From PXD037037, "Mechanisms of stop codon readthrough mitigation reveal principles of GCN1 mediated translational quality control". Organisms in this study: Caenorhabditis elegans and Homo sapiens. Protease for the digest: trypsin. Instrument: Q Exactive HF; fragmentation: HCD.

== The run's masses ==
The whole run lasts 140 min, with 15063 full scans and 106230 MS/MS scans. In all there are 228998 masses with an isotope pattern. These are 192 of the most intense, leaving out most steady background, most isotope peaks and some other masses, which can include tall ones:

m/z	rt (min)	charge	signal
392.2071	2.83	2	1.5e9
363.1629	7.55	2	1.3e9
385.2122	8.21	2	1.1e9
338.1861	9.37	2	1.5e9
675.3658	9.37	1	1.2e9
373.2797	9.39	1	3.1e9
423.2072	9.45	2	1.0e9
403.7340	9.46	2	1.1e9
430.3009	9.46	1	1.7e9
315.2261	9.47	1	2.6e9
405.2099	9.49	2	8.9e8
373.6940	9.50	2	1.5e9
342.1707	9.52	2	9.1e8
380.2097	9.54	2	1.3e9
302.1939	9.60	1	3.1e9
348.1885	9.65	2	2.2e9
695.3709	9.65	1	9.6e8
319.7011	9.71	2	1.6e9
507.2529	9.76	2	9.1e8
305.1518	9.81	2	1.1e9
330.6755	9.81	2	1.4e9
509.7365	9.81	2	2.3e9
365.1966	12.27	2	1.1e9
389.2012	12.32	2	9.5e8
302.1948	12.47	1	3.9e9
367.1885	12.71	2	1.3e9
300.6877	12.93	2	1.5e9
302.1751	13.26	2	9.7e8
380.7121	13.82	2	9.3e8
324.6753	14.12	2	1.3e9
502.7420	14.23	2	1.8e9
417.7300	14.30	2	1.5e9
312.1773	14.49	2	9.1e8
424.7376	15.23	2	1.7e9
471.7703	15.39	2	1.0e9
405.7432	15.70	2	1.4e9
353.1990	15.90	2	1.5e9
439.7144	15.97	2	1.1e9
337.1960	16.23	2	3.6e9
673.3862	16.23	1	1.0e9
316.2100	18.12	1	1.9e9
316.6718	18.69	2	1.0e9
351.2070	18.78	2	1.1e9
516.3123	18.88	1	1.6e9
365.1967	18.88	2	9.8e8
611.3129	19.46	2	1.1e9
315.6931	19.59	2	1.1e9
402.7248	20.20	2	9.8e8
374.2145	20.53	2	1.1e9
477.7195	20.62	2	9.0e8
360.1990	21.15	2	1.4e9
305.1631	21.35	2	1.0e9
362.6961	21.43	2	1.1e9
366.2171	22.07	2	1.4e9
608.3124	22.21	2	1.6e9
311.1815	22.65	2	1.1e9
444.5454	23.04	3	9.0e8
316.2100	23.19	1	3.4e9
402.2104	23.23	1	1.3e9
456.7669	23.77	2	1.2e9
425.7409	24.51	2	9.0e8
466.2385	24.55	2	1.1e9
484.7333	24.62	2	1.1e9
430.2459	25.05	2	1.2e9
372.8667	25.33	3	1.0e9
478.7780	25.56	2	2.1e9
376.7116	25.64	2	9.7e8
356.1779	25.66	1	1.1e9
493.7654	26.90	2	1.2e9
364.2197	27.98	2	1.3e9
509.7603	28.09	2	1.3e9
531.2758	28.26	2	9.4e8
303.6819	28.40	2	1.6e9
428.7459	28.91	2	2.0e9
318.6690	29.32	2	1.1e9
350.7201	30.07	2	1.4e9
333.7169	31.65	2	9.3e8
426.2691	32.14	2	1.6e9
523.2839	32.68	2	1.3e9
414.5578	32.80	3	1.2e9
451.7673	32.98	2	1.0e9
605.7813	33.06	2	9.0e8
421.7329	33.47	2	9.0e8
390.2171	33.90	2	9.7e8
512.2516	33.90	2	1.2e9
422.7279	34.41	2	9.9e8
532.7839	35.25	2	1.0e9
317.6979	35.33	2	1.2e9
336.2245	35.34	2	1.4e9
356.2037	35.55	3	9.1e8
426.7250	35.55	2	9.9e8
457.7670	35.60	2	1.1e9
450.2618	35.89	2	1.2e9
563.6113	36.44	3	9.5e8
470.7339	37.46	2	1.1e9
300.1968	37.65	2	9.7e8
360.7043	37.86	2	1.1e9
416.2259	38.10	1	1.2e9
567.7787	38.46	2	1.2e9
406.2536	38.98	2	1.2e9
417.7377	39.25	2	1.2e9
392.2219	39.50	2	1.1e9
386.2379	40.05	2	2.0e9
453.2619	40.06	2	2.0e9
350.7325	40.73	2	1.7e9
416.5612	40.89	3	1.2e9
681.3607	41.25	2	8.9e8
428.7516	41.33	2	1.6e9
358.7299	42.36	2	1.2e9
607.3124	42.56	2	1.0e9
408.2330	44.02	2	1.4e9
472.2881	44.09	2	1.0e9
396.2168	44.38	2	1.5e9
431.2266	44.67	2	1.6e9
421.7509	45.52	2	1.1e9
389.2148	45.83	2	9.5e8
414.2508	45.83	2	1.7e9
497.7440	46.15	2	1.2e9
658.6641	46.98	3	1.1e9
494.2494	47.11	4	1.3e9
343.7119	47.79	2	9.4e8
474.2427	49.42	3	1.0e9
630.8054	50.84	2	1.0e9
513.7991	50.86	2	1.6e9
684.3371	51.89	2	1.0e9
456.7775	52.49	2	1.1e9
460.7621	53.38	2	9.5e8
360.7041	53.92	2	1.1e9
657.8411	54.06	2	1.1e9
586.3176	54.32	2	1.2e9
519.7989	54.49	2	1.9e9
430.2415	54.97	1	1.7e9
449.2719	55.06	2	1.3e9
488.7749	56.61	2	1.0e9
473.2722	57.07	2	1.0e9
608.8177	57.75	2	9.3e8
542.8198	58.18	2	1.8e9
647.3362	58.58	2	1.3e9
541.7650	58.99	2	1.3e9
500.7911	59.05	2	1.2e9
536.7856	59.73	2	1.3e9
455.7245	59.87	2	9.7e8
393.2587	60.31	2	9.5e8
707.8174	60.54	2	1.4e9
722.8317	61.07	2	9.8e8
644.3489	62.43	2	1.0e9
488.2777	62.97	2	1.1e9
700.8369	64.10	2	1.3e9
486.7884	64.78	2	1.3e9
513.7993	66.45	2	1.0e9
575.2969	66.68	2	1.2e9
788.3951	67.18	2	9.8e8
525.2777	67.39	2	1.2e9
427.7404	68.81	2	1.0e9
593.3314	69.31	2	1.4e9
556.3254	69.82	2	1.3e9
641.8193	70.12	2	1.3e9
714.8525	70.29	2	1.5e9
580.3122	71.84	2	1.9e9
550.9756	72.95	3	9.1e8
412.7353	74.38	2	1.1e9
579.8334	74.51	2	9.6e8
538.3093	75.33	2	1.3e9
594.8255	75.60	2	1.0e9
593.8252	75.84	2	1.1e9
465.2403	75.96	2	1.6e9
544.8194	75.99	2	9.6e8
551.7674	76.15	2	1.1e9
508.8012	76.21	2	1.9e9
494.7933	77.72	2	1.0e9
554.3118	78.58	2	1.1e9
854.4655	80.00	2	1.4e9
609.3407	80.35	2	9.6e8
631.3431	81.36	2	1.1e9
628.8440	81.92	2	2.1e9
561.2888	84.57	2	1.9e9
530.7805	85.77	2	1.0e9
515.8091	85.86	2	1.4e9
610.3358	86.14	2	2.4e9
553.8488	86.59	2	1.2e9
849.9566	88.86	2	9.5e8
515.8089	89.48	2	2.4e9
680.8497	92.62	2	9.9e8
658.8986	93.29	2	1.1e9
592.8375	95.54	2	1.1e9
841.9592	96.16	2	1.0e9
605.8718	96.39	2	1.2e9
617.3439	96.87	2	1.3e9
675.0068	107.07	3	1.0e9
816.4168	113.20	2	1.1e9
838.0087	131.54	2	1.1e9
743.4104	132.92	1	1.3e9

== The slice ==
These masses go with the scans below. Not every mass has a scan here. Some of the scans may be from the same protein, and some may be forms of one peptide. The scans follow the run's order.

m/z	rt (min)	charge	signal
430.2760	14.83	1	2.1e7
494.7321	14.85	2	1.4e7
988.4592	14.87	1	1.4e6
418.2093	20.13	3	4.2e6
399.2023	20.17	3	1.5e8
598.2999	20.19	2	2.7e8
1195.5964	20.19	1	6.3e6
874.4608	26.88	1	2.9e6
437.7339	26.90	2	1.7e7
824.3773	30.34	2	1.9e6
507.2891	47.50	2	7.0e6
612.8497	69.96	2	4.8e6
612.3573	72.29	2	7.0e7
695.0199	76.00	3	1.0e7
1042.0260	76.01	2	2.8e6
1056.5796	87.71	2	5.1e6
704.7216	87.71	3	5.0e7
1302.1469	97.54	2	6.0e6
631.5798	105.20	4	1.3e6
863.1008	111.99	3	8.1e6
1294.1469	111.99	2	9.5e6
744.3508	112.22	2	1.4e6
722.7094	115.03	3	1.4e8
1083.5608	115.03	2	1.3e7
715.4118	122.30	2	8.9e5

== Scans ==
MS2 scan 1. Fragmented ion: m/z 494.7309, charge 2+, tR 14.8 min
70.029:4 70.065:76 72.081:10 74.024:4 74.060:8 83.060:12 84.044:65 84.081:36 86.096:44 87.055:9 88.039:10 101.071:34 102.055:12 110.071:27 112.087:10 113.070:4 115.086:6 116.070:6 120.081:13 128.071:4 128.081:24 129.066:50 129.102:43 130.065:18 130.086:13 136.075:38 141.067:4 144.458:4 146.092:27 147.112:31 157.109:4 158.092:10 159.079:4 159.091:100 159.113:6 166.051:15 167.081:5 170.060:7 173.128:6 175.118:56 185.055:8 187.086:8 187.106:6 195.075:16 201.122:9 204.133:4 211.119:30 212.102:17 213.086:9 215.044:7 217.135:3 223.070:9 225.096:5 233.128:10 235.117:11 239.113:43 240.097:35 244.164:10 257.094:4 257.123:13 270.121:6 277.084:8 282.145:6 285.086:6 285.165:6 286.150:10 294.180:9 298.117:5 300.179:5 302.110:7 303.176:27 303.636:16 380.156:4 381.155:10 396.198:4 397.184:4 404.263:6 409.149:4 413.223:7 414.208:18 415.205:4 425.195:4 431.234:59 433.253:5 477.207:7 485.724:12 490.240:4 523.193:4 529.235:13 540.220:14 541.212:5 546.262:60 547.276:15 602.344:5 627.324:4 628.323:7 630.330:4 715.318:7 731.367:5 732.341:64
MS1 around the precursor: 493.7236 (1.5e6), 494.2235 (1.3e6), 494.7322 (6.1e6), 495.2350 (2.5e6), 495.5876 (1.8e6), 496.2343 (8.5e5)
Sequence: QQWDQQR (95%)
What each peak is: 175.118 -> y1; 303.176 -> y2; 431.234 -> y3; 546.262 -> y4; 732.341 -> y5; 257.123 -> b2; 157.109 -> y1-H2O; 158.092 -> y1-NH3; 285.165 -> y2-H2O; 286.150 -> y2-NH3; 413.223 -> y3-H2O; 414.208 -> y3-NH3; 529.235 -> y4-NH3; 715.318 -> y5-NH3; 239.113 -> b2-H2O; 240.097 -> b2-NH3; 425.195 -> b3-H2O; 540.220 -> b4-H2O; 101.071 -> a1; 415.205 -> a3; 485.724 -> prec-H2O^2; 84.044 -> Q-NH3 immonium; 88.039 -> D immonium; 112.087 -> R-NH3 immonium; 159.091 -> W immonium

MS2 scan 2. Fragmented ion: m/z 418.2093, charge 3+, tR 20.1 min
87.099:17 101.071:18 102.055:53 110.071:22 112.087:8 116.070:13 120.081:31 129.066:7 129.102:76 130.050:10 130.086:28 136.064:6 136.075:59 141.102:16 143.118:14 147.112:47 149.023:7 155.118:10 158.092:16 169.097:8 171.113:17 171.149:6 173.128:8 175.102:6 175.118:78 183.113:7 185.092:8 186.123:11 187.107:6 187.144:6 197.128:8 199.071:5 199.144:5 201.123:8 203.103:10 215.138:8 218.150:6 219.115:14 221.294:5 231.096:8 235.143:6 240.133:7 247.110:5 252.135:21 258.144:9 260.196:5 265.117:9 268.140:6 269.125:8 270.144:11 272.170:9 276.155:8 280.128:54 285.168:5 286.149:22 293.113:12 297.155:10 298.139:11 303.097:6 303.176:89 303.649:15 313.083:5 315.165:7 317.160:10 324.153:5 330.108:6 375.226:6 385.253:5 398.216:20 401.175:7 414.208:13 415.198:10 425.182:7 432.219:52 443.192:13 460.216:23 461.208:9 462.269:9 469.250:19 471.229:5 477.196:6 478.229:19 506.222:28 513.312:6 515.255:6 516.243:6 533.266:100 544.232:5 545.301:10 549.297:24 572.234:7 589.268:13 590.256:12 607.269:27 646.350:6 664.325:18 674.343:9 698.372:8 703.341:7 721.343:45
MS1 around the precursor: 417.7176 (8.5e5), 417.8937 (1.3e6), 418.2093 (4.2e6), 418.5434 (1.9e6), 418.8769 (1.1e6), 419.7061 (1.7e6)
Sequence: EK[Carbamidomethyl]YEITEQR (70%)
What each peak is: 175.118 -> y1; 303.176 -> y2; 432.219 -> y3; 533.266 -> y4; 646.350 -> y5; 315.165 -> b2; 478.229 -> b3; 607.269 -> b4; 158.092 -> y1-NH3; 285.168 -> y2-H2O; 286.149 -> y2-NH3; 414.208 -> y3-H2O; 515.255 -> y4-H2O; 516.243 -> y4-NH3; 297.155 -> b2-H2O; 298.139 -> b2-NH3; 460.216 -> b3-H2O; 102.055 -> a1; 187.144 -> int(IT-CO); 197.128 -> int(IT-H2O); 203.103 -> int(TE-CO); 215.138 -> int(IT); 231.096 -> int(TE); 265.117 -> int(YE-CO); 293.113 -> int(YE); 101.071 -> Q immonium; 112.087 -> R-NH3 immonium; 136.075 -> Y immonium

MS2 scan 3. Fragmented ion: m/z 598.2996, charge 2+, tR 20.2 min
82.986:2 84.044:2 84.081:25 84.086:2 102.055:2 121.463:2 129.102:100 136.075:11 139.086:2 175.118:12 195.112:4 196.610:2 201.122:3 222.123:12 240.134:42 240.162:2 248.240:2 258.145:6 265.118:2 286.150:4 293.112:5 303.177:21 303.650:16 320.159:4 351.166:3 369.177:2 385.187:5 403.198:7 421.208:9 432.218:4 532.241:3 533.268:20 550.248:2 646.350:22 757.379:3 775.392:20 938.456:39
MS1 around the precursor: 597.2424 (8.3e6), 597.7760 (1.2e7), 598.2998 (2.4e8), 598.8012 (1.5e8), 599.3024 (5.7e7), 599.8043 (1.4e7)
Sequence: EKYEITEQR (99%)
What each peak is: 175.118 -> y1; 303.177 -> y2; 432.218 -> y3; 533.268 -> y4; 646.350 -> y5; 775.392 -> y6; 938.456 -> y7; 258.145 -> b2; 421.208 -> b3; 550.248 -> b4; 286.150 -> y2-NH3; 757.379 -> y6-H2O; 240.134 -> b2-H2O; 403.198 -> b3-H2O; 532.241 -> b4-H2O; 102.055 -> a1; 265.118 -> int(YE-CO); 293.112 -> int(YE); 84.044 -> E-H2O immonium; 84.081 -> K-NH3 immonium; 136.075 -> Y immonium

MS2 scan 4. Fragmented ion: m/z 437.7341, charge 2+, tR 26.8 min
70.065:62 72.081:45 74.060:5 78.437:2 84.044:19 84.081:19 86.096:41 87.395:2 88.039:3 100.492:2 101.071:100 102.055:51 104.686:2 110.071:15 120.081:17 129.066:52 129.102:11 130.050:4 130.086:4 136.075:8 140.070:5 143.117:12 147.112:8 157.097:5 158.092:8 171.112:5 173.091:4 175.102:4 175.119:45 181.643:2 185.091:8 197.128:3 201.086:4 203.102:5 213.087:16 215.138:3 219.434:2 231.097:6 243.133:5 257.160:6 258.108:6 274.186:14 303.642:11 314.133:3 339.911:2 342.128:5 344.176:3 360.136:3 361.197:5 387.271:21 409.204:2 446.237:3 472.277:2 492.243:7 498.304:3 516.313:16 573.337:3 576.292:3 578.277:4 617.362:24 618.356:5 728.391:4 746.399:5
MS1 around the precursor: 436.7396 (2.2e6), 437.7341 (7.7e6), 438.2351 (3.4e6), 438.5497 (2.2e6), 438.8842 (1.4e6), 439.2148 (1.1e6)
Sequence: GAETELVR (99%)
What each peak is: 175.119 -> y1; 274.186 -> y2; 387.271 -> y3; 516.313 -> y4; 617.362 -> y5; 746.399 -> y6; 129.066 -> b2; 258.108 -> b3; 158.092 -> y1-NH3; 257.160 -> y2-NH3; 498.304 -> y4-H2O; 728.391 -> y6-H2O; 101.071 -> a2; 173.091 -> int(AE-CO); 201.086 -> int(AE); 203.102 -> int(ET-CO); 213.087 -> int(ET-H2O); 215.138 -> int(EL-CO); 231.097 -> int(ET); 243.133 -> int(EL); 72.081 -> V immonium; 74.060 -> T immonium; 84.044 -> E-H2O immonium; 86.096 -> L/I immonium; 102.055 -> E immonium

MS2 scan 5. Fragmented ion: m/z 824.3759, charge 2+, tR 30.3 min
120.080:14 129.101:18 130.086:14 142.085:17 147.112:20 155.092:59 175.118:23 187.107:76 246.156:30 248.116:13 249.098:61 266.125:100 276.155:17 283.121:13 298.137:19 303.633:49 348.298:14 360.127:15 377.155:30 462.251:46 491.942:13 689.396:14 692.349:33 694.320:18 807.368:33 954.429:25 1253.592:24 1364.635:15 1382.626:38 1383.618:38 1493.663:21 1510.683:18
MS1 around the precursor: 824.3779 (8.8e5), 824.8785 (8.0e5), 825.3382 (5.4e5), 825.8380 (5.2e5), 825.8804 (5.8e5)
Sequence: HQEGEIFDTEK[Carboxymethyl]EK (75%)
What each peak is: 147.112 -> y1; 276.155 -> y2; 462.251 -> y3; 692.349 -> y5; 807.368 -> y6; 954.429 -> y7; 1253.592 -> y10; 1382.626 -> y11; 1510.683 -> y12; 266.125 -> b2; 694.320 -> b6; 129.101 -> y1-H2O; 130.086 -> y1-NH3; 1364.635 -> y11-H2O; 1493.663 -> y12-NH3; 248.116 -> b2-H2O; 249.098 -> b2-NH3; 377.155 -> b3-H2O; 120.080 -> F immonium; 1383.618 -> y11 iso1

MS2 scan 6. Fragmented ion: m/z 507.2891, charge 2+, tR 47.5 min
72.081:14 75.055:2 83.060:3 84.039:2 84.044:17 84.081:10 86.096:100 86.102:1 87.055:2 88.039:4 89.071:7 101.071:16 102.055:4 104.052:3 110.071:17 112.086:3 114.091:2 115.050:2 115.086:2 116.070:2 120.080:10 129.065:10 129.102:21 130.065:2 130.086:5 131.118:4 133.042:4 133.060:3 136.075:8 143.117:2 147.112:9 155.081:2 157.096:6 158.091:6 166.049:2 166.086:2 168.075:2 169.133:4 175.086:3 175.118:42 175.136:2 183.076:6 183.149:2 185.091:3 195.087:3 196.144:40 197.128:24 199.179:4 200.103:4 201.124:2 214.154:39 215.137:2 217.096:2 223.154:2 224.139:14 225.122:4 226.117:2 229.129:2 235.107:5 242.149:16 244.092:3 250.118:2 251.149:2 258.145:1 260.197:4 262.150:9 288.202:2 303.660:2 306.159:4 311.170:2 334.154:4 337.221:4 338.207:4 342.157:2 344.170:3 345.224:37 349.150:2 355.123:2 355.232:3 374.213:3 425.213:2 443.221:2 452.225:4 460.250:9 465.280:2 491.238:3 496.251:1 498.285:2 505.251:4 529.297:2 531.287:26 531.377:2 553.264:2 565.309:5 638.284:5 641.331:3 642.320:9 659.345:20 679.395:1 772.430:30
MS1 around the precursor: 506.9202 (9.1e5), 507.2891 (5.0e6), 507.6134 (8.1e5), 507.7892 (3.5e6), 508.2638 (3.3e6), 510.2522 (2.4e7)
Sequence: QILQADGLR (99%)
What each peak is: 175.118 -> y1; 288.202 -> y2; 345.224 -> y3; 460.250 -> y4; 531.287 -> y5; 659.345 -> y6; 772.430 -> y7; 242.149 -> b2; 355.232 -> b3; 158.091 -> y1-NH3; 443.221 -> y4-NH3; 641.331 -> y6-H2O; 642.320 -> y6-NH3; 224.139 -> b2-H2O; 225.122 -> b2-NH3; 337.221 -> b3-H2O; 338.207 -> b3-NH3; 465.280 -> b4-H2O; 101.071 -> a1; 214.154 -> a2; 498.285 -> prec-H2O^2; 200.103 -> int(QA); 244.092 -> int(ADG); 84.044 -> Q-NH3 immonium; 86.096 -> L/I immonium; 88.039 -> D immonium; 112.086 -> R-NH3 immonium

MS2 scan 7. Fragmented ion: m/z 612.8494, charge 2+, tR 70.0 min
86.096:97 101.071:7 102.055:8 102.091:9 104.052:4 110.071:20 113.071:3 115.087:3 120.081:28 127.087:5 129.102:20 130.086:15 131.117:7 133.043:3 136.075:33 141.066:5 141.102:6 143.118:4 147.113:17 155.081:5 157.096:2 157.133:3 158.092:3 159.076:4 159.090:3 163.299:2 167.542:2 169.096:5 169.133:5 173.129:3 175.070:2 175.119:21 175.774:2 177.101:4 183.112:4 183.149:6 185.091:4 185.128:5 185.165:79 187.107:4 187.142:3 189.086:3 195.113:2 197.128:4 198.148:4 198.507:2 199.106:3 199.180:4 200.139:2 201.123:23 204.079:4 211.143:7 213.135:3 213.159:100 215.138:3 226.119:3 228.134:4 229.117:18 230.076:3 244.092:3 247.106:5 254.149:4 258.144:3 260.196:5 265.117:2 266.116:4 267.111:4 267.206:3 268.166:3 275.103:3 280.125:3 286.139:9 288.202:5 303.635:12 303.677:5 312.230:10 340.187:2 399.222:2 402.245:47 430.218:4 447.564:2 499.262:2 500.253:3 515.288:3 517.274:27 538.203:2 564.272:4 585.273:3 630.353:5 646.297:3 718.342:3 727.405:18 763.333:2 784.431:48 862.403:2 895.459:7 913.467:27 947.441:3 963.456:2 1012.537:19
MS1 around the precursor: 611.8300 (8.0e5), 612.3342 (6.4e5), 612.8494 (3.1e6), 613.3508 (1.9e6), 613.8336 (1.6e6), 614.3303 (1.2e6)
Sequence: VLVEGPLN[Deamidated]NLR (98%)
What each peak is: 175.119 -> y1; 288.202 -> y2; 402.245 -> y3; 517.274 -> y4; 630.353 -> y5; 727.405 -> y6; 784.431 -> y7; 913.467 -> y8; 1012.537 -> y9; 213.159 -> b2; 312.230 -> b3; 158.092 -> y1-NH3; 499.262 -> y4-H2O; 500.253 -> y4-NH3; 895.459 -> y8-H2O; 185.165 -> a2; 127.087 -> int(GP-CO); 155.081 -> int(GP); 183.149 -> int(PL-CO); 200.139 -> int(NL-CO); 201.123 -> int(VE-CO); 211.143 -> int(PL); 228.134 -> int(NL); 229.117 -> int(VE); 230.076 -> int(N[Deamidated]N); 268.166 -> int(GPL); 286.139 -> int(VEG); 399.222 -> int(LVEG); 86.096 -> L/I immonium; 102.055 -> E immonium

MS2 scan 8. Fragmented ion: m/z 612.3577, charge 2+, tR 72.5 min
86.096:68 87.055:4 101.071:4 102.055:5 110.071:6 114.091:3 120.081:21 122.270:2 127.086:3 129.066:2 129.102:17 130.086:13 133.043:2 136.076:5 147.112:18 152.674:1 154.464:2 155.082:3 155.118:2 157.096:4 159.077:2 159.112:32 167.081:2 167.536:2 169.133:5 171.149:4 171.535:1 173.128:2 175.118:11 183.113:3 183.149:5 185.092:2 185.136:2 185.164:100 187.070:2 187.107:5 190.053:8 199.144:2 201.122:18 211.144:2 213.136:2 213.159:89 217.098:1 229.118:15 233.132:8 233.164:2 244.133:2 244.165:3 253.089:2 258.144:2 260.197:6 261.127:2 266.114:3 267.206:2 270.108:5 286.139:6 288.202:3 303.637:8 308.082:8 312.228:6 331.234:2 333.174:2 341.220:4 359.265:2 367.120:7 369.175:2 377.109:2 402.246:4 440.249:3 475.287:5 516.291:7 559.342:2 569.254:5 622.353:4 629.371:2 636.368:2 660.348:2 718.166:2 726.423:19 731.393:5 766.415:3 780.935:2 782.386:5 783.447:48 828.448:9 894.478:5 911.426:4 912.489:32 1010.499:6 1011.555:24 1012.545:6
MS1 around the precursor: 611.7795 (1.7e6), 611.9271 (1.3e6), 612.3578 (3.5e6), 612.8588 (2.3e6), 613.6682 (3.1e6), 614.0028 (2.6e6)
Against scan 7, this peptide measures about 0.98 Da lighter. Recurring here: that scan's b2, b3, y1, y2 and y3. Moved by the same mass: that scan's y4 to 516.291, y5 to 629.371, y6 to 726.423, y7 to 783.447, y8 to 912.489.
Sequence: VLVEGPLNNLR (99%)
What each peak is: 175.118 -> y1; 288.202 -> y2; 402.246 -> y3; 516.291 -> y4; 629.371 -> y5; 726.423 -> y6; 783.447 -> y7; 912.489 -> y8; 1011.555 -> y9; 213.159 -> b2; 312.228 -> b3; 766.415 -> y7-NH3; 894.478 -> y8-H2O; 185.164 -> a2; 127.086 -> int(GP-CO); 155.082 -> int(GP); 159.077 -> int(EG-CO); 183.149 -> int(PL-CO); 187.070 -> int(EG); 201.122 -> int(VE-CO); 211.144 -> int(PL); 229.118 -> int(VE); 286.139 -> int(VEG); 86.096 -> L/I immonium; 87.055 -> N immonium; 102.055 -> E immonium
Another precursor seems to contribute: LVVEC[Carbamidomethyl]FSQLK [z=2] - 147.112 -> y1; 260.197 -> y2; 475.287 -> y4; 622.353 -> y5; 782.386 -> y6; 911.426 -> y7; 1010.499 -> y8

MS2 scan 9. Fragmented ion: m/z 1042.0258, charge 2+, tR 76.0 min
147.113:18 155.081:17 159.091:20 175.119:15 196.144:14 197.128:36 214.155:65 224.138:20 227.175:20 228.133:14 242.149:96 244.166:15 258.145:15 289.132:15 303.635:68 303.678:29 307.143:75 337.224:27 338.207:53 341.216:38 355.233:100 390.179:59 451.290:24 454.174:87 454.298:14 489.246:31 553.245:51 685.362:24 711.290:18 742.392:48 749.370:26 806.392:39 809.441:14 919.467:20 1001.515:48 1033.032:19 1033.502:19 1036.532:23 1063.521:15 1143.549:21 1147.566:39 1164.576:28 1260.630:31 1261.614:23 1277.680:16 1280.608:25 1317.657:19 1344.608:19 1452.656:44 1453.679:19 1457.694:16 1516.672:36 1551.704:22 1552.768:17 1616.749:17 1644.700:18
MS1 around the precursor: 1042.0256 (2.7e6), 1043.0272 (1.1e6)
Sequence: QLILVGDHC[Carbamidomethyl]QLGPVVM[Oxidation]C[Carbamidomethyl]K (99%)
What each peak is: 147.113 -> y1; 307.143 -> y2; 454.174 -> y3; 553.245 -> y4; 749.370 -> y6; 806.392 -> y7; 919.467 -> y8; 1344.608 -> y11; 1516.672 -> y13; 242.149 -> b2; 355.233 -> b3; 1036.532 -> b9; 1164.576 -> b10; 1277.680 -> b11; 289.132 -> y2-H2O; 390.179 -> y3-CH4SO; 489.246 -> y4-CH4SO; 742.392 -> y7-CH4SO; 224.138 -> b2-H2O; 337.224 -> b3-H2O; 338.207 -> b3-NH3; 451.290 -> b4-NH3; 1147.566 -> b10-NH3; 1260.630 -> b11-NH3; 1317.657 -> b12-NH3; 214.155 -> a2; 1033.032 -> prec-H2O^2; 1033.502 -> prec-NH3^2; 155.081 -> int(GP); 197.128 -> int(PV); 227.175 -> int(LI)

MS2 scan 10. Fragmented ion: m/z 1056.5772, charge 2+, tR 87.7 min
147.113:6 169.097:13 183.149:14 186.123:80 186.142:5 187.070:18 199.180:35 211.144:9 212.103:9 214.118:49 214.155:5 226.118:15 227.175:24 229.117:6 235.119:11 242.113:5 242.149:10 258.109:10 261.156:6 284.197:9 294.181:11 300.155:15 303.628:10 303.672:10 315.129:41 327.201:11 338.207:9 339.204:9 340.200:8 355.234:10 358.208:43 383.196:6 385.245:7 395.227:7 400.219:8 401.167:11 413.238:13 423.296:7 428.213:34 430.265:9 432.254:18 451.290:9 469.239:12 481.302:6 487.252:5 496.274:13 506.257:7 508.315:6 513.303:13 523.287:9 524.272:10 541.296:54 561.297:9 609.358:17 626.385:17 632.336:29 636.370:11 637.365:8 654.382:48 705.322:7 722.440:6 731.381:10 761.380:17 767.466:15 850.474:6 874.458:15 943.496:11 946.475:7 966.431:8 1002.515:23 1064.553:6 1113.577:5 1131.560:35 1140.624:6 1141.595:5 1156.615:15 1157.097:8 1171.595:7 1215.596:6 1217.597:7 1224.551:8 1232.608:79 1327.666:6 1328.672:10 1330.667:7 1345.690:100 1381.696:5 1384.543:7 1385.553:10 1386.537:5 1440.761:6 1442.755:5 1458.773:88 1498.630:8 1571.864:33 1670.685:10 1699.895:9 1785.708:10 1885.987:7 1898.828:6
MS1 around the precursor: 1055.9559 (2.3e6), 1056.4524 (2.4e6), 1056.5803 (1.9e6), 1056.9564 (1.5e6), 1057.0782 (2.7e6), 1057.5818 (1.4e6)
Sequence: LLGEQIILTEQLEAEREK (99%)
What each peak is: 147.113 -> y1; 432.254 -> y3; 561.297 -> y4; 632.336 -> y5; 761.380 -> y6; 874.458 -> y7; 1002.515 -> y8; 1131.560 -> y9; 1232.608 -> y10; 1345.690 -> y11; 1458.773 -> y12; 1571.864 -> y13; 1699.895 -> y14; 850.474 -> y14^2; 1885.987 -> y16; 943.496 -> y16^2; 227.175 -> b2; 284.197 -> b3; 413.238 -> b4; 541.296 -> b5; 654.382 -> b6; 767.466 -> b7; 1215.596 -> y10-NH3; 1327.666 -> y11-H2O; 1328.672 -> y11-NH3; 1440.761 -> y12-H2O; 395.227 -> b4-H2O; 523.287 -> b5-H2O; 524.272 -> b5-NH3; 636.370 -> b6-H2O; 199.180 -> a2; 385.245 -> a4; 513.303 -> a5; 626.385 -> a6; 187.070 -> int(GE); 214.155 -> int(QI-CO); 242.149 -> int(QI); 258.109 -> int(EQ); 300.155 -> int(LGE); 315.129 -> int(GEQ); 355.234 -> int(QII); 428.213 -> int(LGEQ)

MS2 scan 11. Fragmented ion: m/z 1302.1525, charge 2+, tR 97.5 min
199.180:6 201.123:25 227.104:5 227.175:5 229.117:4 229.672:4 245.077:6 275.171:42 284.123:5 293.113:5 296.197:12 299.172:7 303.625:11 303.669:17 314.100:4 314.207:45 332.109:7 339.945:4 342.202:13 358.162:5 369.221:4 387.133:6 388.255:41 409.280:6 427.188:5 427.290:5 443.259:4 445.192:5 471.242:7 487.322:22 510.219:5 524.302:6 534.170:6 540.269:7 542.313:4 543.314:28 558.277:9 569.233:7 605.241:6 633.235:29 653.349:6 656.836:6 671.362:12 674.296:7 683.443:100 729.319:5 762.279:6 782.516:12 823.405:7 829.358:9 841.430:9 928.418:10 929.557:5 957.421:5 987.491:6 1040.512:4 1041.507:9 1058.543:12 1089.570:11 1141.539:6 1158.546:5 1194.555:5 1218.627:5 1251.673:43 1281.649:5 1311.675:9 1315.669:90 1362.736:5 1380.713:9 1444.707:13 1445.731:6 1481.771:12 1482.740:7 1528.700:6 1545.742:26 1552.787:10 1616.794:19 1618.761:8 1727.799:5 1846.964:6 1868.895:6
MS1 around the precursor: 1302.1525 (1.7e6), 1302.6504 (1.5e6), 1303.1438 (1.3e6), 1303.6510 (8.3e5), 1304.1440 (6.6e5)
Sequence: SILIDESTQATEPEC[Carbamidomethyl]M[Oxidation]VPVVLGAK (99%)
What each peak is: 275.171 -> y3; 388.255 -> y4; 487.322 -> y5; 683.443 -> y7; 782.516 -> y8; 929.557 -> y9; 1089.570 -> y10; 1218.627 -> y11; 1315.669 -> y12; 1444.707 -> y13; 1545.742 -> y14; 1616.794 -> y15; 201.123 -> b2; 314.207 -> b3; 427.290 -> b4; 542.313 -> b5; 671.362 -> b6; 987.491 -> b9; 1058.543 -> b10; 1251.673 -> y12-CH4SO; 1380.713 -> y13-CH4SO; 1552.787 -> y15-CH4SO; 296.197 -> b3-H2O; 409.280 -> b4-H2O; 524.302 -> b5-H2O; 653.349 -> b6-H2O; 841.430 -> b8-H2O; 1040.512 -> b10-H2O; 1041.507 -> b10-NH3; 199.180 -> int(IL-CO); 227.104 -> int(EP); 227.175 -> int(IL); 229.117 -> int(ID); 245.077 -> int(DE); 332.109 -> int(DES); 342.202 -> int(LID); 358.162 -> int(IDE); 387.133 -> int(PEC[Carbamidomethyl]); 445.192 -> int(IDES); 471.242 -> int(LIDE); 534.170 -> int(PEC[Carbamidomethyl]M[Oxidation]); 633.235 -> int(PEC[Carbamidomethyl]M[Oxidation]V)

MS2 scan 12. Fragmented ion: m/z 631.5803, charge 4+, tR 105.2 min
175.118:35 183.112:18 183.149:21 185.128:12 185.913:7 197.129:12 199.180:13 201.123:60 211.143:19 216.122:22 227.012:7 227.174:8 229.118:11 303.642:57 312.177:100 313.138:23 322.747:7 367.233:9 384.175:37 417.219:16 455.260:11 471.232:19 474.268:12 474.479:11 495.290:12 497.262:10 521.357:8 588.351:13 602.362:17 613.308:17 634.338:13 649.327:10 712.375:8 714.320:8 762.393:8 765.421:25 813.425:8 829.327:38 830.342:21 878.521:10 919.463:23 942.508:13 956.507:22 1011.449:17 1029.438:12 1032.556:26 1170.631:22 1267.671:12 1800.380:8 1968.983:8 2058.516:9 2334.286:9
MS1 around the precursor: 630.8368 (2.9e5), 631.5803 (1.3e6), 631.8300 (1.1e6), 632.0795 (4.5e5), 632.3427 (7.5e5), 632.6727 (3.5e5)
Sequence: AQRN[Deamidated]NEDISIIPPLFTVSVDHR picked at isotope +1 (70%); else AQ[Deamidated]RNNEDISIIPPLFTVSVDHR picked at isotope +1 (10%); else AQRNN[Deamidated]EDISIIPPLFTVSVDHR picked at isotope +1 (10%)
What each peak is, assuming the first: 175.118 -> y1; 312.177 -> y2; 613.308 -> y5; 712.375 -> y6; 813.425 -> y7; 1170.631 -> y10; 1267.671 -> y11; 634.338 -> y11^2; 471.232 -> b4; 714.320 -> b6; 829.327 -> b7; 1011.449 -> b9-H2O

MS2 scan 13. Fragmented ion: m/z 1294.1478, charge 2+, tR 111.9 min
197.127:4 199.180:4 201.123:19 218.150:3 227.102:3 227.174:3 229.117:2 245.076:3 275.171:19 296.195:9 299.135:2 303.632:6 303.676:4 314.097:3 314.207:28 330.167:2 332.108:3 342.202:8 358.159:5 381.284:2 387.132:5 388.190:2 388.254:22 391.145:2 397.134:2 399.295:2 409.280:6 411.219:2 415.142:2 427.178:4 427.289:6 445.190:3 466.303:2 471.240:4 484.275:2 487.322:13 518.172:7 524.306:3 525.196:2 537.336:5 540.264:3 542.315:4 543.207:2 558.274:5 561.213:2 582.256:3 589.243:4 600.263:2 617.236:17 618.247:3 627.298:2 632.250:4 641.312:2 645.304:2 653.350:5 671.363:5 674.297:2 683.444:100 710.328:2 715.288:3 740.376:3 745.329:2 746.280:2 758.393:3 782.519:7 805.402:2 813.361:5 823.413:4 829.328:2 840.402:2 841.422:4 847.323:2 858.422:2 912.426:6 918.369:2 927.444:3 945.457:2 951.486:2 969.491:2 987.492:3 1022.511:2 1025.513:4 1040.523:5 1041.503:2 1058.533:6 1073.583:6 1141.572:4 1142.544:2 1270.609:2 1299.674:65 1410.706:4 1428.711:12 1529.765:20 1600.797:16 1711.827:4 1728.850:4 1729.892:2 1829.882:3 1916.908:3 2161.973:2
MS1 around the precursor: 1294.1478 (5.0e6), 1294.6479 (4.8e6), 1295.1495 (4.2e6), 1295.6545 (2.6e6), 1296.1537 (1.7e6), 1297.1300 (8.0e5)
Compared with scan 11, this peptide measures about 16.01 Da lighter. Recurring here: that scan's b6, b9, b10, y3, y4, y5, y7 and y8. Moved by the same mass: scan 11's y10 to 1073.583, y12 to 1299.674, y13 to 1428.711, y14 to 1529.765, y15 to 1600.797.
Sequence: SILIDESTQATEPEC[Carbamidomethyl]MVPVVLGAK (99%)
What each peak is: 218.150 -> y2; 275.171 -> y3; 388.254 -> y4; 487.322 -> y5; 683.444 -> y7; 782.519 -> y8; 1073.583 -> y10; 1299.674 -> y12; 1428.711 -> y13; 1529.765 -> y14; 1600.797 -> y15; 1728.850 -> y16; 201.123 -> b2; 314.207 -> b3; 427.289 -> b4; 542.315 -> b5; 671.363 -> b6; 758.393 -> b7; 987.492 -> b9; 1058.533 -> b10; 1410.706 -> y13-H2O; 1711.827 -> y16-NH3; 296.195 -> b3-H2O; 409.280 -> b4-H2O; 524.306 -> b5-H2O; 653.350 -> b6-H2O; 740.376 -> b7-H2O; 841.422 -> b8-H2O; 969.491 -> b9-H2O; 1040.523 -> b10-H2O; 1041.503 -> b10-NH3; 1141.572 -> b11-H2O; 1142.544 -> b11-NH3; 1270.609 -> b12-H2O; 399.295 -> a4; 197.127 -> int(VP); 199.180 -> int(IL-CO); 227.102 -> int(EP); 227.174 -> int(IL); 229.117 -> int(ID); 245.076 -> int(DE); 314.097 -> int(DES-H2O); 332.108 -> int(DES); 342.202 -> int(LID); 358.159 -> int(IDE); 387.132 -> int(PEC[Carbamidomethyl]); 391.145 -> int(C[Carbamidomethyl]MV); 445.190 -> int(IDES); 466.303 -> int(PVVLG); 471.240 -> int(LIDE); 518.172 -> int(PEC[Carbamidomethyl]M); 537.336 -> int(PVVLGA); 617.236 -> int(PEC[Carbamidomethyl]MV)

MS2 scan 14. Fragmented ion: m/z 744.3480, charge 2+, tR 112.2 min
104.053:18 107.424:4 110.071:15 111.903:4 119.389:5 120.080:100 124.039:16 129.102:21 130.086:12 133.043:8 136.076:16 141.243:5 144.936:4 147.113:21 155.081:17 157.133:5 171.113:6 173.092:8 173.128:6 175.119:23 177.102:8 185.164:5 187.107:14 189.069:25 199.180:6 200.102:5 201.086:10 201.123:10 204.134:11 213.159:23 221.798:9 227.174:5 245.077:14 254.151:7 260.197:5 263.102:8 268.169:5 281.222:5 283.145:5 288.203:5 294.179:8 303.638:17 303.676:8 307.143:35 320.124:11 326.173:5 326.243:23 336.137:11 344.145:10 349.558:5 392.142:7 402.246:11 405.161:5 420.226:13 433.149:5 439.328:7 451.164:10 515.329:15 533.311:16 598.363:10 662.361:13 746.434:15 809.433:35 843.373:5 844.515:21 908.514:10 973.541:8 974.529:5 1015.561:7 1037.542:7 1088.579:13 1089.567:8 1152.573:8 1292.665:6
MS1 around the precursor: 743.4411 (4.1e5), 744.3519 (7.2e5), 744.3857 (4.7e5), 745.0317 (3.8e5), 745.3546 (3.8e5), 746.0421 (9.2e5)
Sequence: MGFDEVFM[Oxidation]INLR (90%)
What each peak is: 175.119 -> y1; 288.203 -> y2; 402.246 -> y3; 515.329 -> y4; 662.361 -> y5; 809.433 -> y6; 1037.542 -> y8; 1152.573 -> y9; 189.069 -> b2; 336.137 -> b3; 451.164 -> b4; 598.363 -> y5-CH4SO; 973.541 -> y8-CH4SO; 1088.579 -> y9-CH4SO; 1292.665 -> y11-CH4SO; 433.149 -> b4-H2O; 320.124 -> int(GFD); 344.145 -> int(DEV); 392.142 -> int(FDE); 104.053 -> M immonium; 120.080 -> F immonium

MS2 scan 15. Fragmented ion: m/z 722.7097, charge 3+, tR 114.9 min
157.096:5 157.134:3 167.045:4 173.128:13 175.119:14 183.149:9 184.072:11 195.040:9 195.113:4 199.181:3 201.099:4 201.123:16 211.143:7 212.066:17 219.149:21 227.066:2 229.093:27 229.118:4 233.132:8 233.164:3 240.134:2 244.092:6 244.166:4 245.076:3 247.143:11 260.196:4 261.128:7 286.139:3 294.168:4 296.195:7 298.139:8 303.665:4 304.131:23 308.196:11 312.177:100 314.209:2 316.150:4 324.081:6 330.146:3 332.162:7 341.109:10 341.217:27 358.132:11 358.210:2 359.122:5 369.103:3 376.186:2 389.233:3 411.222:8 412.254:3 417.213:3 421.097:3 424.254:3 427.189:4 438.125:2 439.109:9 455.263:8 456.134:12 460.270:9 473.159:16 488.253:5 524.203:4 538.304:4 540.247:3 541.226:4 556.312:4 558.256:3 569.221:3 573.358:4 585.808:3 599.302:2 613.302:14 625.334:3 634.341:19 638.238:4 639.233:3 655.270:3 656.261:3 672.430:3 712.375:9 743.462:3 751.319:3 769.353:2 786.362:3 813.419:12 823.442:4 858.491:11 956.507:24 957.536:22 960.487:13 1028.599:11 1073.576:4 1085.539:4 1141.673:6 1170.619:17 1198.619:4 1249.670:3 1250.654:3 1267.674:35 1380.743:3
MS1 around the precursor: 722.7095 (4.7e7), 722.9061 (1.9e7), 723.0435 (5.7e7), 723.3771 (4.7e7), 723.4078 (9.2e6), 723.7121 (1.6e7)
Sequence: NNEDISIIPPLFTVSVDHR (99%)
What each peak is: 175.119 -> y1; 312.177 -> y2; 613.302 -> y5; 712.375 -> y6; 813.419 -> y7; 960.487 -> y8; 1073.576 -> y9; 1170.619 -> y10; 585.808 -> y10^2; 1267.674 -> y11; 634.341 -> y11^2; 1380.743 -> y12; 229.093 -> b2; 358.132 -> b3; 473.159 -> b4; 786.362 -> b7; 294.168 -> y2-H2O; 1249.670 -> y11-H2O; 1250.654 -> y11-NH3; 625.334 -> y11-H2O^2; 212.066 -> b2-NH3; 341.109 -> b3-NH3; 456.134 -> b4-NH3; 569.221 -> b5-NH3; 655.270 -> b6-H2O; 656.261 -> b6-NH3; 201.099 -> a2; 330.146 -> a3; 173.128 -> int(IS-CO); 183.149 -> int(IP-CO); 195.113 -> int(PP); 201.123 -> int(IS); 211.143 -> int(IP); 227.066 -> int(ED-H2O); 229.118 -> int(DI); 244.092 -> int(NE); 245.076 -> int(ED); 296.195 -> int(ISI-H2O); 298.139 -> int(DIS-H2O); 308.196 -> int(IPP); 314.209 -> int(ISI); 316.150 -> int(DIS); 358.210 -> int(PLF); 455.263 -> int(PPLF); 556.312 -> int(PPLFT)

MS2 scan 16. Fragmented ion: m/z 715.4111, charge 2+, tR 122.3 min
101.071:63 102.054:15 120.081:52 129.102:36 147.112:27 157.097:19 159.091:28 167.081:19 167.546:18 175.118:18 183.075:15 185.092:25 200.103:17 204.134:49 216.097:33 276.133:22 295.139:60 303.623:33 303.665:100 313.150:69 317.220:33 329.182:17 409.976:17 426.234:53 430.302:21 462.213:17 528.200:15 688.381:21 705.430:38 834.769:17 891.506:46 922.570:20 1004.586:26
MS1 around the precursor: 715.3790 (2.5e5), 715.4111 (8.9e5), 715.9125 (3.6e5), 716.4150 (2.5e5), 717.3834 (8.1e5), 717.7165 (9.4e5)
Sequence: PSQLLWFQLLGK (99%)
What each peak is: 147.112 -> y1; 204.134 -> y2; 317.220 -> y3; 430.302 -> y4; 705.430 -> y6; 891.506 -> y7; 1004.586 -> y8; 185.092 -> b2; 313.150 -> b3; 426.234 -> b4; 129.102 -> y1-H2O; 167.081 -> b2-H2O; 295.139 -> b3-H2O; 157.097 -> a2; 216.097 -> int(SQ); 276.133 -> int(FQ); 329.182 -> int(SQL); 462.213 -> int(WFQ); 101.071 -> Q immonium; 120.081 -> F immonium; 159.091 -> W immonium

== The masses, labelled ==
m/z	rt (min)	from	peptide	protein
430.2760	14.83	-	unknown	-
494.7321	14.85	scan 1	QQWDQQR	PET117
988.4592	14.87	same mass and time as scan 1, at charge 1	QQWDQQR	PET117
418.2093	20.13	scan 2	EK[Carbamidomethyl]YEITEQR (uncertain)	RPL6, if the peptide is right
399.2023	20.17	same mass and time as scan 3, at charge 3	EKYEITEQR	RPL6
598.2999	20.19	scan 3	EKYEITEQR	RPL6
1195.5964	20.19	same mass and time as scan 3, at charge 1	EKYEITEQR	RPL6
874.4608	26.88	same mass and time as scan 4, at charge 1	GAETELVR	NOP2
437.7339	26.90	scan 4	GAETELVR	NOP2
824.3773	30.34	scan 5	HQEGEIFDTEK[Carboxymethyl]EK (uncertain)	RPL6, if the peptide is right
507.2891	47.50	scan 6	QILQADGLR	SLC25A44
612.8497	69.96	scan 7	VLVEGPLN[Deamidated]NLR	UPF1
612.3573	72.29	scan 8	VLVEGPLNNLR	UPF1
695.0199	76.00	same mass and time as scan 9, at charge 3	QLILVGDHC[Carbamidomethyl]QLGPVVM[Oxidation]C[Carbamidomethyl]K	UPF1
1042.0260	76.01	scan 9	QLILVGDHC[Carbamidomethyl]QLGPVVM[Oxidation]C[Carbamidomethyl]K	UPF1
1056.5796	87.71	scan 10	LLGEQIILTEQLEAEREK	PET117
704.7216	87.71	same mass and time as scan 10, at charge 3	LLGEQIILTEQLEAEREK	PET117
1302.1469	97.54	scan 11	SILIDESTQATEPEC[Carbamidomethyl]M[Oxidation]VPVVLGAK	UPF1
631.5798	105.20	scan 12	AQRN[Deamidated]NEDISIIPPLFTVSVDHR picked at isotope +1 (uncertain)	SSR4
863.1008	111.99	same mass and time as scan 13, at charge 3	SILIDESTQATEPEC[Carbamidomethyl]MVPVVLGAK	UPF1
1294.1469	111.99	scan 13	SILIDESTQATEPEC[Carbamidomethyl]MVPVVLGAK	UPF1
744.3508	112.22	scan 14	MGFDEVFM[Oxidation]INLR	COLGALT1
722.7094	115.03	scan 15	NNEDISIIPPLFTVSVDHR	SSR4
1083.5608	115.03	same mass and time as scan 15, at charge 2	NNEDISIIPPLFTVSVDHR	SSR4
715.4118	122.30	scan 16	PSQLLWFQLLGK	C3orf33

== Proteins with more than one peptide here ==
- Scans 1 and 10: 2 peptides of Protein PET117 homolog, mitochondrial (PET117, Q6UWS5, Homo sapiens). These scans cover residues 27-33 and 54-71 of its 81 residues.
- Scans 7, 8, 9, 11 and 13: 3 peptides of Regulator of nonsense transcripts 1 (UPF1, Q92900, Homo sapiens). These scans cover residues 643-684 and 908-918 of its 1129 residues.
- Scans 12 and 15: 2 peptides of Translocon-associated protein subunit delta (SSR4, P51571, Homo sapiens). These scans cover residues 118-139 of its 173 residues.